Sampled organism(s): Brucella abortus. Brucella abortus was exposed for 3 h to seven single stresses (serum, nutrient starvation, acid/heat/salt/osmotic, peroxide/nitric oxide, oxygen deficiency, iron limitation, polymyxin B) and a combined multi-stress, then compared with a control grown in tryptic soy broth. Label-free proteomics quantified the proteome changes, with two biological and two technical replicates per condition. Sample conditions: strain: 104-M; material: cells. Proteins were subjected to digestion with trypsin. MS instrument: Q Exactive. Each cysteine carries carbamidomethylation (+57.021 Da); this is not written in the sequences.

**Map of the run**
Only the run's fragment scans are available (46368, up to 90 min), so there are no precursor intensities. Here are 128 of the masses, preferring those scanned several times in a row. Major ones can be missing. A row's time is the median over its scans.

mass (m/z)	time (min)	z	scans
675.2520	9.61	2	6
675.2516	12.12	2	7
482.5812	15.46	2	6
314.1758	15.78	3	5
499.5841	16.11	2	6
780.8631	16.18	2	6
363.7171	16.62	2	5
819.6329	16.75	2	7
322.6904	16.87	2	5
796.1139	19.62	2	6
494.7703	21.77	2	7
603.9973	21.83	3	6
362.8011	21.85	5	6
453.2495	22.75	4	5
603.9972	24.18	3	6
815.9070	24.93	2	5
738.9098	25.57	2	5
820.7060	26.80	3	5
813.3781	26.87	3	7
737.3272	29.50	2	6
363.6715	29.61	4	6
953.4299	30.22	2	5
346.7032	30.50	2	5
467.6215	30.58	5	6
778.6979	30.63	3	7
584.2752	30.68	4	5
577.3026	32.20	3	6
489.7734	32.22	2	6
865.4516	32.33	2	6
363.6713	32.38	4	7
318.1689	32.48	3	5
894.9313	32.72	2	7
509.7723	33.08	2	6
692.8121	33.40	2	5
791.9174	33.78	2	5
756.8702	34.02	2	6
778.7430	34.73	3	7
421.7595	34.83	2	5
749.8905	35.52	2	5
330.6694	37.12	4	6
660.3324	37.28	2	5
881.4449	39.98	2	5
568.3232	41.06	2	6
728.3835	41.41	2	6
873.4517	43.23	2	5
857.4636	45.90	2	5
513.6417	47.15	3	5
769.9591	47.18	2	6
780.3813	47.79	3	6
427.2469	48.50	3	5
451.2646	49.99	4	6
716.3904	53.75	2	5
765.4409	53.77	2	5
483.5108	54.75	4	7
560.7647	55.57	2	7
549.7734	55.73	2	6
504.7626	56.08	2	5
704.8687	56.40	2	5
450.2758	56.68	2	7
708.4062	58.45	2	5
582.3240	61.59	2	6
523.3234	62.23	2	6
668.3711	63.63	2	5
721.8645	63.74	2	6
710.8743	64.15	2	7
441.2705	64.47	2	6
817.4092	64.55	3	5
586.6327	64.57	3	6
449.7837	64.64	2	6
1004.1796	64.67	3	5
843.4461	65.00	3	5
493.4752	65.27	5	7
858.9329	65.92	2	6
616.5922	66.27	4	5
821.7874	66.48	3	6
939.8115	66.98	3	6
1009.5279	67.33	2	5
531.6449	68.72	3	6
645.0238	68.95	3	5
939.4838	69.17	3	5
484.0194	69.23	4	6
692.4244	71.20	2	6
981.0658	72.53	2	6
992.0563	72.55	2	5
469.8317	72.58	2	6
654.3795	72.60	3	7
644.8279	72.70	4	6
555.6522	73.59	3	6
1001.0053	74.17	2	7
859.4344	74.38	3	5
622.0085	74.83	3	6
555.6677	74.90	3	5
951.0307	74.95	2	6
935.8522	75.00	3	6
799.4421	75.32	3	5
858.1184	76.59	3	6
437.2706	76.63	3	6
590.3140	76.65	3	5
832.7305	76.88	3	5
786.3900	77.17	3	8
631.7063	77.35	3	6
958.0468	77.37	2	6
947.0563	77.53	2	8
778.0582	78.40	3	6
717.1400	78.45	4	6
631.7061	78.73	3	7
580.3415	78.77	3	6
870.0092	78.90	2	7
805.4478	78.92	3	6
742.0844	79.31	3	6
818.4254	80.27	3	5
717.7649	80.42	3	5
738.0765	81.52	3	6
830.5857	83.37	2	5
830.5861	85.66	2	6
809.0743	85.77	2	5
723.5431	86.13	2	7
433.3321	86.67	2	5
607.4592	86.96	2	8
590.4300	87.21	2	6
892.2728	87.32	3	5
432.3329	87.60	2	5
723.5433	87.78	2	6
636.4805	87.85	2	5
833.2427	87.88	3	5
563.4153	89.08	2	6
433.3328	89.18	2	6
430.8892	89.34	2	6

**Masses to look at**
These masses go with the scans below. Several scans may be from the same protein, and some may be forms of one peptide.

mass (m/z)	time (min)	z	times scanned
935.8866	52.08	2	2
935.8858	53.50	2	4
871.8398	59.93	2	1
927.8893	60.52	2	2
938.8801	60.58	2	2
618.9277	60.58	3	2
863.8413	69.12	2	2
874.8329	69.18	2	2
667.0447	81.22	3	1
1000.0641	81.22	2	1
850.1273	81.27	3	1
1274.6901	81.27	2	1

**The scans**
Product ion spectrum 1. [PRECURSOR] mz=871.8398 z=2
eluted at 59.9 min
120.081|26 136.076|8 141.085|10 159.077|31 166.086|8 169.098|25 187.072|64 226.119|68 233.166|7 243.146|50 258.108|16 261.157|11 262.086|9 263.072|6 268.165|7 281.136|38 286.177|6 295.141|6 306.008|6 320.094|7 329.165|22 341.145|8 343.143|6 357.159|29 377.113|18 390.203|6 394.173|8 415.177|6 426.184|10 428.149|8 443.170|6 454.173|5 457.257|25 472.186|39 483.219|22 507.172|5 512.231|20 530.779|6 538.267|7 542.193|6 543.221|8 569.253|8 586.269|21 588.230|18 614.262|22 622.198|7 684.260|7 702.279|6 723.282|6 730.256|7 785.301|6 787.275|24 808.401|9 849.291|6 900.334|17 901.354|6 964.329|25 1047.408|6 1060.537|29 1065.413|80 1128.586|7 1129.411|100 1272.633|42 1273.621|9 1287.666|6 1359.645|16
Peak assignments: 166.086: y1, 428.149: y3, 542.193: y5, 730.256: y7, 787.275: y8, 1129.411: y12, 187.072: b2, 258.108: b3, 483.219: b6, 614.262: b7, 723.282: y8-CH4SO, 1065.413: y12-CH4SO, 159.077: a2, 586.269: a7, 226.119: internal-PAG, 262.086: internal-GGM(+15.99), 320.094: internal-GM(+15.99)D, 343.143: internal-GMPG, 357.159: internal-PAGM, 377.113: internal-GGM(+15.99)D, 120.081: immonium F
Peptide candidates: {"DAAPAGMPGGMGGMGGM(+15.99)DF": "98%"}
From: Chaperonin GroEL (groEL, P0CB35)

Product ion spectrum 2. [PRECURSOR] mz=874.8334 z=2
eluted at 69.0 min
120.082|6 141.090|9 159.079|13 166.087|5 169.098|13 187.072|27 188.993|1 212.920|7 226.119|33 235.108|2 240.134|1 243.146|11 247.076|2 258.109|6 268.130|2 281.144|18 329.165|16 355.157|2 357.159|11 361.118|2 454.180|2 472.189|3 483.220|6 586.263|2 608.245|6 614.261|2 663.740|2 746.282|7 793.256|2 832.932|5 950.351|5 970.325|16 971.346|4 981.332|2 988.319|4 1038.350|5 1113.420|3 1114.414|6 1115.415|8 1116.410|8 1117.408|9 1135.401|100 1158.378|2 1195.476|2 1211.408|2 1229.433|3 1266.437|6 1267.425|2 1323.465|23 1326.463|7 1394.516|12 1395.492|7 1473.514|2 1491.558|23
Compared with scan 1, the neutral mass is about 5.99 Da heavier. The peaks in common include scan 1's b2, b3, b6, b7 and y1. Shifted by that mass: that scan's y8 to 793.256, y12 to 1135.401.
Peak assignments: 166.087: y1, 793.256: y8, 981.332: y10, 1038.350: y11, 1135.401: y12, 1266.437: y13, 1323.465: y14, 1394.516: y15, 1491.558: y16, 187.072: b2, 258.109: b3, 355.157: b4, 483.220: b6, 614.261: b7, 159.079: a2, 586.263: a7, 169.098: internal-AP, 226.119: internal-PAG, 240.134: internal-AAP, 357.159: internal-PAGM, 120.082: immonium F
Peptide candidates: {"DAAPAGMPGGMGGMGGMDF with a sodium ion in place of a proton (+21.982 Da) (unlocalised)": "90%"}
From: Chaperonin GroEL (groEL, P0CB35)

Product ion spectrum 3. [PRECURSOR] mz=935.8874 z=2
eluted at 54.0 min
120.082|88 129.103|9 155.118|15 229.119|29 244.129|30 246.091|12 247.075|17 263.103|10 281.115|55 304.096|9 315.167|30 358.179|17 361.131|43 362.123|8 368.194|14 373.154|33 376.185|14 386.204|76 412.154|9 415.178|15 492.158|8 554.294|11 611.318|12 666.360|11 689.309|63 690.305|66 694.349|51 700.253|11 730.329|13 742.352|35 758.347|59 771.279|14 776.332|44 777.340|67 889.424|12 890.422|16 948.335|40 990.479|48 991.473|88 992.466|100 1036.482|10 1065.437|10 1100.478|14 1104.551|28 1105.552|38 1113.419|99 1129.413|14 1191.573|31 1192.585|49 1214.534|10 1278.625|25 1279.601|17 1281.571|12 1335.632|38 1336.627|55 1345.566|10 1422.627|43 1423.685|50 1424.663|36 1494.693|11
Compared with scan 1, the neutral mass is about 128.10 Da heavier. Moved by the same mass: scan 1's b2 to 315.167 (b3 here), b3 to 386.204 (b4 here), b6 to 611.318 (b7 here).
Peak assignments: 281.115: y2, 412.154: y3, 771.279: y8, 1113.419: y12, 244.129: b2, 315.167: b3, 386.204: b4, 554.294: b6, 611.318: b7, 758.347: b8, 1100.478: b12, 1214.534: b14, 1345.566: b15, 263.103: y2-H2O, 368.194: b4-H2O, 694.349: b8-CH4SO, 1036.482: b12-CH4SO, 1281.571: b15-CH4SO, 246.091: internal-GGM, 304.096: internal-GMD, 373.154: internal-PAGM(+15.99), 120.082: immonium F
Peptide candidates: {"KDAAPAGM(+15.99)PGGMGGMGGMDF": "65%", "KDAAPAGMPGGM(+15.99)GGMGGMDF": "30%"}
Same sequence; the site is what is uncertain.
From: Chaperonin GroEL (groEL, P0CB35)
Likely co-fragmented peptide: LDFASGSSITLSPACGER (2+, m/z 934.45): 229.119: b2, 376.185: b3, 689.309: y6, 776.332: y7, 889.424: y8

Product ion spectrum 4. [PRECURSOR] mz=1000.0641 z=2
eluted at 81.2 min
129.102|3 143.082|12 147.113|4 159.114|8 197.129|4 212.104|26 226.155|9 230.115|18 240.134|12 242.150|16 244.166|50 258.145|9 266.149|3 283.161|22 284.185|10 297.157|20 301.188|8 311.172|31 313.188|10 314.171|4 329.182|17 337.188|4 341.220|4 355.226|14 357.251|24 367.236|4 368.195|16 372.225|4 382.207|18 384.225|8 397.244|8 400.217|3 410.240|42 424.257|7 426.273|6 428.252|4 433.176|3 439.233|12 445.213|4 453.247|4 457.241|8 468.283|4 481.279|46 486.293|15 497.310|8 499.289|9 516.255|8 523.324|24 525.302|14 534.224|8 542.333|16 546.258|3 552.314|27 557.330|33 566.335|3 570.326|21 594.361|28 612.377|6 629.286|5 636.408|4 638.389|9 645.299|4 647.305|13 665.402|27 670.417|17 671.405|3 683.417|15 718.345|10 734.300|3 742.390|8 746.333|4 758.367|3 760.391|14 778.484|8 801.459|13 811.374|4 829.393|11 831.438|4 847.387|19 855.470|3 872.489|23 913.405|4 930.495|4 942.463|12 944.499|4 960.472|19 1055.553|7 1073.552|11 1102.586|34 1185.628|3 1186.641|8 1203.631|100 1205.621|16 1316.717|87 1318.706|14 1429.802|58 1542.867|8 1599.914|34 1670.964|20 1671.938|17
Peak assignments: 147.113: y1, 244.166: y2, 357.251: y3, 486.293: y4, 557.330: y5, 670.417: y6, 801.459: y7, 872.489: y8, 1102.586: y10, 1203.631: y11, 1316.717: y12, 1429.802: y13, 1599.914: y15, 143.082: b2, 230.115: b3, 329.182: b4, 400.217: b5, 457.241: b6, 570.326: b7, 683.417: b8, 129.102: y1-H2O, 226.155: y2-H2O, 468.283: y4-H2O, 855.470: y8-NH3, 1185.628: y11-H2O, 212.104: b3-H2O, 311.172: b4-H2O, 382.207: b5-H2O, 439.233: b6-H2O, 552.314: b7-H2O, 665.402: b8-H2O, 778.484: b9-H2O, 301.188: a4, 372.225: a5, 542.333: a7, 240.134: internal-ASV-H2O, 242.150: internal-AGL, 258.145: internal-ASV, 314.171: internal-IAE, 341.220: internal-VAGL, 433.176: internal-TEAM, 445.213: internal-EAMI
Peptide candidates: {"AASVAGLLITTEAMIAELPK": "99%"}
From: Chaperonin GroEL (groEL, P0CB35)

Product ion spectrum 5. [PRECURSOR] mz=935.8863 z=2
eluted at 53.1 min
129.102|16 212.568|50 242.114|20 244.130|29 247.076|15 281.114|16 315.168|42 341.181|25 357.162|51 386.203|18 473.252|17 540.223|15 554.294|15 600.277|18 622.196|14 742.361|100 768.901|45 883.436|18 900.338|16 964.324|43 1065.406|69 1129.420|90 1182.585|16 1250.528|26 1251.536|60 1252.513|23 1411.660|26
Peak assignments: 281.114: y2, 1129.420: y12, 244.130: b2, 315.168: b3, 386.203: b4, 554.294: b6, 742.361: b8, 357.162: internal-PAGM
Peptide candidates: {"KDAAPAGMPGGM(+15.99)GGMGGMDF": "35%", "KDAAPAGMPGGMGGM(+15.99)GGMDF": "30%", "KDAAPAGMPGGMGGMGGM(+15.99)DF": "25%"}
Same sequence; the site is what is uncertain.
From: Chaperonin GroEL (groEL, P0CB35)

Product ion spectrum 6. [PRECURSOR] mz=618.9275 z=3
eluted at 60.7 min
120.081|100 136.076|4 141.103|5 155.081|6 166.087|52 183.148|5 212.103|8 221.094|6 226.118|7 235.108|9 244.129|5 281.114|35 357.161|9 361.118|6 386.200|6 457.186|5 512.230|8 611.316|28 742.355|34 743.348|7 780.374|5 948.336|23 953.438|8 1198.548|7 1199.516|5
Peak assignments: 166.087: y1, 281.114: y2, 244.129: b2, 386.200: b4, 611.316: b7, 742.355: b8, 953.438: b11, 1198.548: b14, 226.118: b2-H2O, 155.081: internal-PG, 212.103: internal-PGG, 357.161: internal-PAGM, 361.118: internal-GGMD, 457.186: internal-PGGMGG, 120.081: immonium F
Peptide candidates: {"KDAAPAGMPGGMGGMGGMDF": "90%"}
From: Chaperonin GroEL (groEL, P0CB35)

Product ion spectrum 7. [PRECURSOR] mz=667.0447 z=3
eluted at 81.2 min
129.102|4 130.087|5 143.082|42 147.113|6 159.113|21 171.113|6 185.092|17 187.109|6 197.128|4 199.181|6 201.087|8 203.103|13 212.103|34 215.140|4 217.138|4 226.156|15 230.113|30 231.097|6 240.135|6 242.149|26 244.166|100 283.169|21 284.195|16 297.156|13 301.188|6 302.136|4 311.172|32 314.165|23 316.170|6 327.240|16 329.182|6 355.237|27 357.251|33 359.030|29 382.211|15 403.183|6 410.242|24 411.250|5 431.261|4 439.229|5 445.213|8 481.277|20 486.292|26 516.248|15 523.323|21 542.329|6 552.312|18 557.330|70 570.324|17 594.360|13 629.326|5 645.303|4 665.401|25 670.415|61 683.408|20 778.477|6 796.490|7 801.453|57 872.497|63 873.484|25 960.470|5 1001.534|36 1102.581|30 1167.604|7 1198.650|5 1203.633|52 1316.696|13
The same neutral mass as scan 4, at another charge and at about the same time. The peaks in common include that scan's y4, y5, y6, y7, y8, y10, y11 and y12.
Peak assignments: 147.113: y1, 244.166: y2, 357.251: y3, 486.292: y4, 557.330: y5, 670.415: y6, 801.453: y7, 872.497: y8, 1001.534: y9, 1102.581: y10, 1203.633: y11, 1316.696: y12, 143.082: b2, 230.113: b3, 329.182: b4, 570.324: b7, 683.408: b8, 796.490: b9, 129.102: y1-H2O, 130.087: y1-NH3, 226.156: y2-H2O, 212.103: b3-H2O, 311.172: b4-H2O, 382.211: b5-H2O, 439.229: b6-H2O, 552.312: b7-H2O, 665.401: b8-H2O, 778.477: b9-H2O, 301.188: a4, 542.329: a7, 159.113: internal-SV-CO, 171.113: internal-VA, 185.092: internal-TT-H2O, 187.109: internal-SV, 197.128: internal-IT-H2O, 201.087: internal-EA, 203.103: internal-TT, 215.140: internal-IT, 231.097: internal-TE, 242.149: internal-AGL, 284.195: internal-GLL, 302.136: internal-TEA, 316.170: internal-AMI, 403.183: internal-TTEA, 445.213: internal-EAMI
Peptide candidates: {"AASVAGLLITTEAMIAELPK": "99%"}
From: Chaperonin GroEL (groEL, P0CB35)

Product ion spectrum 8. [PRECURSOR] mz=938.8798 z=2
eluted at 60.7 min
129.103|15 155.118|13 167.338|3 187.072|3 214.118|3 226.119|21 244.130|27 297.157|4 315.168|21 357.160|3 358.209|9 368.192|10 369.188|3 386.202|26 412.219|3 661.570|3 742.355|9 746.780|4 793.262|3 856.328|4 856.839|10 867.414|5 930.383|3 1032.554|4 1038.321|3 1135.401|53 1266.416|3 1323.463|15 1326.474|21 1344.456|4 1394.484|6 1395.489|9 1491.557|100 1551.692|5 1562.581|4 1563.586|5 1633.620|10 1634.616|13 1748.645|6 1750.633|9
Compared with scan 6, the neutral mass is about 21.98 Da heavier. The peaks in common include that scan's b2, b4 and b8.
Peak assignments: 793.262: y8, 1135.401: y12, 1266.416: y13, 1323.463: y14, 1394.484: y15, 1491.557: y16, 1562.581: y17, 1633.620: y18, 1748.645: y19, 244.130: b2, 315.168: b3, 386.202: b4, 742.355: b8, 856.328: b19 2+, 226.119: b2-H2O, 297.157: b3-H2O, 368.192: b4-H2O, 358.209: a4, 187.072: internal-DA, 357.160: internal-PAGM, 1395.489: y15 M+1, 1563.586: y17 M+1, 1634.616: y18 M+1
Peptide candidates: {"KDAAPAGMPGGMGGMGGMDF with a sodium ion in place of a proton (+21.982 Da) (unlocalised)": "90%"}
From: Chaperonin GroEL (groEL, P0CB35)

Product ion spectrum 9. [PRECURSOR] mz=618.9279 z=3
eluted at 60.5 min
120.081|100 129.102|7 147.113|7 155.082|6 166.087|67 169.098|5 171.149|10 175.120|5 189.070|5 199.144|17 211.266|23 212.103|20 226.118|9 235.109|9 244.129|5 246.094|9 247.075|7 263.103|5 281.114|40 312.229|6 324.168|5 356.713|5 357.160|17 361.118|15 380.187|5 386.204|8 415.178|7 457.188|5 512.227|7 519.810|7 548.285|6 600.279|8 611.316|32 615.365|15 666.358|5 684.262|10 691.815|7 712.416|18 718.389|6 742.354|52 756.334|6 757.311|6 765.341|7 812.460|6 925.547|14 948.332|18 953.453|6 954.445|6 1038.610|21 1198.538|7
The same precursor as scan 6 and at about the same time. Recurring here: scan 6's b2, b4, b7, b8, b11, b14, y1 and y2.
Peak assignments: 166.087: y1, 281.114: y2, 244.129: b2, 386.204: b4, 611.316: b7, 742.354: b8, 953.453: b11, 1198.538: b14, 263.103: y2-H2O, 226.118: b2-H2O, 155.082: internal-PG, 169.098: internal-AP, 189.070: internal-GM, 212.103: internal-PGG, 247.075: internal-MD, 357.160: internal-PAGM, 361.118: internal-GGMD, 457.188: internal-PGGMGG, 120.081: immonium F
Peptide candidates: {"KDAAPAGMPGGMGGMGGMDF": "90%"}
From: Chaperonin GroEL (groEL, P0CB35)

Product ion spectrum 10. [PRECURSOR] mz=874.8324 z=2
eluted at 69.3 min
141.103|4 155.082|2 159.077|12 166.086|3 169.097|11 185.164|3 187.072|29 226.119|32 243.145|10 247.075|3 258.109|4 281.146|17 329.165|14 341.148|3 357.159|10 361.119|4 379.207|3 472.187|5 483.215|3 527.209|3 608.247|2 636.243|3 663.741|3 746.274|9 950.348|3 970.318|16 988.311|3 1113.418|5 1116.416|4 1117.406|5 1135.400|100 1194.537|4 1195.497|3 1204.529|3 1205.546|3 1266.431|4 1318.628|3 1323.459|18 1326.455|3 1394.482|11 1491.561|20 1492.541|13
Peak assignments: 166.086: y1, 1135.400: y12, 1266.431: y13, 1323.459: y14, 1491.561: y16, 187.072: b2, 258.109: b3, 483.215: b6, 159.077: a2, 141.103: internal-AP-CO, 155.082: internal-PG, 169.097: internal-AP, 226.119: internal-PAG, 357.159: internal-PAGM
Peptide candidates: {"DAAPAGMPGGMGGMGGMDF plus a sodium ion in place of a proton (+21.982 Da), site not determined": "40%"}
From: Chaperonin GroEL (groEL, P0CB35), if the peptide is right

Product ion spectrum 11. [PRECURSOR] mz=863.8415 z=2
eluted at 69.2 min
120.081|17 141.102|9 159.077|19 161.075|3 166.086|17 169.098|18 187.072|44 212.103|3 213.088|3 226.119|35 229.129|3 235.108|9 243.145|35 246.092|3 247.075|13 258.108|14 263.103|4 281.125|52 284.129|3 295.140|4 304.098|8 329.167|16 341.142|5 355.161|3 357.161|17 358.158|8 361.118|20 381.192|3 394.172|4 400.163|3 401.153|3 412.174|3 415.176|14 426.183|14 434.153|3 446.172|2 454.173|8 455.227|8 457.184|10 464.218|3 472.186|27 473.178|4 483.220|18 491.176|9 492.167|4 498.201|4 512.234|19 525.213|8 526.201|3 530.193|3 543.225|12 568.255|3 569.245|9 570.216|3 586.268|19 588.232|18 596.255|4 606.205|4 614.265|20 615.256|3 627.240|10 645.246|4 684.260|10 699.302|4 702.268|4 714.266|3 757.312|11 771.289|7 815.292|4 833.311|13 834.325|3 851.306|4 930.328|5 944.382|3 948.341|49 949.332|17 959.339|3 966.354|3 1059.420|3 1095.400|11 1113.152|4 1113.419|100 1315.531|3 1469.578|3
Compared with scan 1, the neutral mass is about 16.00 Da lighter. Recurring here: that scan's b2, b3, b6, b7 and y1. Moved by the same mass: that scan's y5 to 526.201, y7 to 714.266, y8 to 771.289, y12 to 1113.419.
Peak assignments: 166.086: y1, 526.201: y5, 714.266: y7, 771.289: y8, 959.339: y10, 1113.419: y12, 1469.578: y16, 187.072: b2, 258.108: b3, 355.161: b4, 483.220: b6, 614.265: b7, 1315.531: b16, 263.103: y2-H2O, 1095.400: y12-H2O, 596.255: b7-H2O, 159.077: a2, 455.227: a6, 586.268: a7, 212.103: internal-PGG, 226.119: internal-PAG, 246.092: internal-GGM, 304.098: internal-GMD, 357.161: internal-PAGM, 361.118: internal-GGMD, 400.163: internal-PGGMG, 457.184: internal-PGGMGG, 120.081: immonium F
Peptide candidates: {"DAAPAGMPGGMGGMGGMDF": "99%"}
From: Chaperonin GroEL (groEL, P0CB35)

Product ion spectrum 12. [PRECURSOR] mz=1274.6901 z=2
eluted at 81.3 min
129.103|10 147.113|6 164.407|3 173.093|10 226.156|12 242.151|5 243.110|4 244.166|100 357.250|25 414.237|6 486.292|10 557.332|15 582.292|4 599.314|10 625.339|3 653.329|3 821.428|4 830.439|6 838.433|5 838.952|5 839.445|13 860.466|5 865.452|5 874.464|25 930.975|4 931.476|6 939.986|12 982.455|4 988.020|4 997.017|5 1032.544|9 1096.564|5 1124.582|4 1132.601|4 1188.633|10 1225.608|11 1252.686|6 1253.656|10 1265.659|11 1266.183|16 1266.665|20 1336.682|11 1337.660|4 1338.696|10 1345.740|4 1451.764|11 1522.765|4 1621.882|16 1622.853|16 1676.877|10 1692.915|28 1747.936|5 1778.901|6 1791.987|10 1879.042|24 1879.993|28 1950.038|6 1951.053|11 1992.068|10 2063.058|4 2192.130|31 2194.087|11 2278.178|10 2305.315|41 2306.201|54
Compared with scan 4, this peptide measures about 549.25 Da heavier. Shared peaks include scan 4's y1, y2, y3, y4 and y5.
Peak assignments: 147.113: y1, 244.166: y2, 357.250: y3, 486.292: y4, 557.332: y5, 1124.582: y10, 1225.608: y11, 1338.696: y12, 1451.764: y13, 1621.882: y15, 1692.915: y16, 1791.987: y17, 1879.042: y18, 1950.038: y19, 1188.633: y23 2+, 173.093: b2, 414.237: b4, 599.314: b6, 1676.877: b17, 1747.936: b18, 1992.068: b20, 2063.058: b21, 2192.130: b22, 129.103: y1-H2O, 226.156: y2-H2O, 582.292: b6-NH3, 653.329: b7-NH3, 838.433: b9-H2O, 1265.659: precursor-H2O 2+, 1266.183: precursor-NH3 2+, 242.151: internal-LQ, 243.110: internal-QN, 1951.053: y19 M+1
Peptide candidates: {"TALQNAASVAGLLITTEAMIAELPK and a sodium ion in place of a proton (+21.982 Da), position not fixed by the fragments": "90%"}
From: Chaperonin GroEL (groEL, P0CB35)

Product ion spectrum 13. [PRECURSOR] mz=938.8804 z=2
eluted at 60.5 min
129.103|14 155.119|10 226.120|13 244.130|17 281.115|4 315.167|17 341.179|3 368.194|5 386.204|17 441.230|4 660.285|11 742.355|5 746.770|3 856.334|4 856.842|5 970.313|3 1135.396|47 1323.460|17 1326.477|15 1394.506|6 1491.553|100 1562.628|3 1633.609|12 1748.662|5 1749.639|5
Peak assignments: 1135.396: y12, 1323.460: y14, 1394.506: y15, 1491.553: y16, 1633.609: y18, 1748.662: y19, 244.130: b2, 315.167: b3, 386.204: b4, 742.355: b8, 856.334: b19 2+, 226.120: b2-H2O, 368.194: b4-H2O, 856.842: b19 2+ M+1
Peptide candidates: {"KDAAPAGMPGGMGGMGGMDF plus a sodium ion in place of a proton (+21.982 Da), site not determined": "40%"}
From: Chaperonin GroEL (groEL, P0CB35), if the peptide is right

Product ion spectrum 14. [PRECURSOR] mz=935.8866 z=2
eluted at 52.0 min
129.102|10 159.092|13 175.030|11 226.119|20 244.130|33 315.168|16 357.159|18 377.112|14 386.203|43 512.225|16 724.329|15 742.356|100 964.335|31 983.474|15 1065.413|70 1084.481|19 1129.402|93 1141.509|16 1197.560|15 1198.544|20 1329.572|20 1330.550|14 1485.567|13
Against scan 9, this peptide measures about 16.00 Da heavier. Shared peaks include that scan's b2, b4, b8 and b14.
Peak assignments: 1129.402: y12, 1485.567: y16, 244.130: b2, 315.168: b3, 386.203: b4, 742.356: b8, 1084.481: b12, 1141.509: b13, 1198.544: b14, 1329.572: b15, 1065.413: y12-CH4SO, 226.119: b2-H2O, 357.159: internal-PAGM, 377.112: internal-GGM(+15.99)D
Peptide candidates: {"KDAAPAGMPGGMGGMGGM(+15.99)DF": "80%", "KDAAPAGMPGGMGGM(+15.99)GGMDF": "10%"}
Same sequence; the site is what is uncertain.
From: Chaperonin GroEL (groEL, P0CB35)

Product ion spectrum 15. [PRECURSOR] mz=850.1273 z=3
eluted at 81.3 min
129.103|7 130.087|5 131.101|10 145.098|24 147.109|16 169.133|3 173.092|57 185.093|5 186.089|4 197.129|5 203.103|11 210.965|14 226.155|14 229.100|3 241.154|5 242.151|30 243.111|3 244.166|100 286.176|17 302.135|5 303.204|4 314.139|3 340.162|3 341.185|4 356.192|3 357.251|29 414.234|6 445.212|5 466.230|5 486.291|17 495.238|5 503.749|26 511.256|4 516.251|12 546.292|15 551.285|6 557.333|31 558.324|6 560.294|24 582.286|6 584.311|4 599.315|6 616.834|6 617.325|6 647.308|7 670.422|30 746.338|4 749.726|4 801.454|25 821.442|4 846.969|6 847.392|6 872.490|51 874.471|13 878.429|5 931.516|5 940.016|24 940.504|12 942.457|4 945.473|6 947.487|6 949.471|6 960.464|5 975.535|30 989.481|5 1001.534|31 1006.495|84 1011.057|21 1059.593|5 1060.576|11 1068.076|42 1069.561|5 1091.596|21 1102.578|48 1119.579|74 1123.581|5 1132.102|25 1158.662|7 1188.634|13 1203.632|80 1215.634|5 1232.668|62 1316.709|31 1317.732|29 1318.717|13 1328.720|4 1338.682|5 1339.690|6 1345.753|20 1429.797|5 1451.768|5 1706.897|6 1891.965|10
The same neutral mass and time as scan 12, whose b6, y2, y3, y4, y5, y12, y13 and y23 2+ recur. So this is probably the same peptide, though this scan can't settle it alone.
Peak assignments: no ion series assigned
Peptide candidates: none found

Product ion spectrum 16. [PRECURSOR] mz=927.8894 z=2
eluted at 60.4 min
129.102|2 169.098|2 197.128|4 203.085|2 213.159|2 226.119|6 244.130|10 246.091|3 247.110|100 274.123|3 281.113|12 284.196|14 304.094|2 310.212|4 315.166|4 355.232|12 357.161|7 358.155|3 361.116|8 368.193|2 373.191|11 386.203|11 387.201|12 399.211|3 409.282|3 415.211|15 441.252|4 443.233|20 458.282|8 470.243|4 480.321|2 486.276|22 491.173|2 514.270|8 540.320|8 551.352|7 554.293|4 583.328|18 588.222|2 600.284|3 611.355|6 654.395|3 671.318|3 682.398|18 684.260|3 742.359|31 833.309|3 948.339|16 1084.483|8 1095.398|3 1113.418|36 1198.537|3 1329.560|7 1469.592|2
The same neutral mass as scan 9, in a different charge state and at about the same time. Shared peaks include scan 9's b2, b4, b8, b14 and y2.
Peak assignments: 281.113: y2, 1113.418: y12, 244.130: b2, 315.166: b3, 386.203: b4, 554.293: b6, 742.359: b8, 1084.483: b12, 1198.537: b14, 1095.398: y12-H2O, 226.119: b2-H2O, 368.193: b4-H2O, 246.091: internal-GGM, 304.094: internal-GMD, 357.161: internal-PAGM, 361.116: internal-GGMD
Peptide candidates: {"KDAAPAGMPGGMGGMGGMDF": "90%"}
From: Chaperonin GroEL (groEL, P0CB35)

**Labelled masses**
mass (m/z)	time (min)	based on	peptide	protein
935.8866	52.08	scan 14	KDAAPAGMPGGMGGMGGM(+15.99)DF (site uncertain)	groEL
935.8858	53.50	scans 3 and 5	KDAAPAGM(+15.99)PGGMGGMGGMDF (site uncertain)	groEL
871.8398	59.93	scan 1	DAAPAGMPGGMGGMGGM(+15.99)DF	groEL
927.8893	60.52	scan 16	KDAAPAGMPGGMGGMGGMDF	groEL
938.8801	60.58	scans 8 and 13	KDAAPAGMPGGMGGMGGMDF + a sodium ion in place of a proton (+21.982 Da) (site open)	groEL
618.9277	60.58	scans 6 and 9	KDAAPAGMPGGMGGMGGMDF	groEL
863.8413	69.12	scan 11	DAAPAGMPGGMGGMGGMDF	groEL
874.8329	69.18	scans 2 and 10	DAAPAGMPGGMGGMGGMDF plus a sodium ion in place of a proton (+21.982 Da), site not determined	groEL
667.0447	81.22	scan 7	AASVAGLLITTEAMIAELPK	groEL
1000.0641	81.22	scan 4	AASVAGLLITTEAMIAELPK	groEL
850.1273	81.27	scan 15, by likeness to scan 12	TALQNAASVAGLLITTEAMIAELPK + a sodium ion in place of a proton (+21.982 Da) (site open)	groEL
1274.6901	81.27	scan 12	TALQNAASVAGLLITTEAMIAELPK plus a sodium ion in place of a proton (+21.982 Da), site not determined	groEL

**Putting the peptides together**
- Scans 1, 2, 3, 4, 5, 6, 7, 8, 9, 11, 12, 14 and 16: 4 peptides of Chaperonin GroEL (groEL, P0CB35). These scans cover residues 502-546 of its 546 residues. Scans 10 and 13 may belong here too.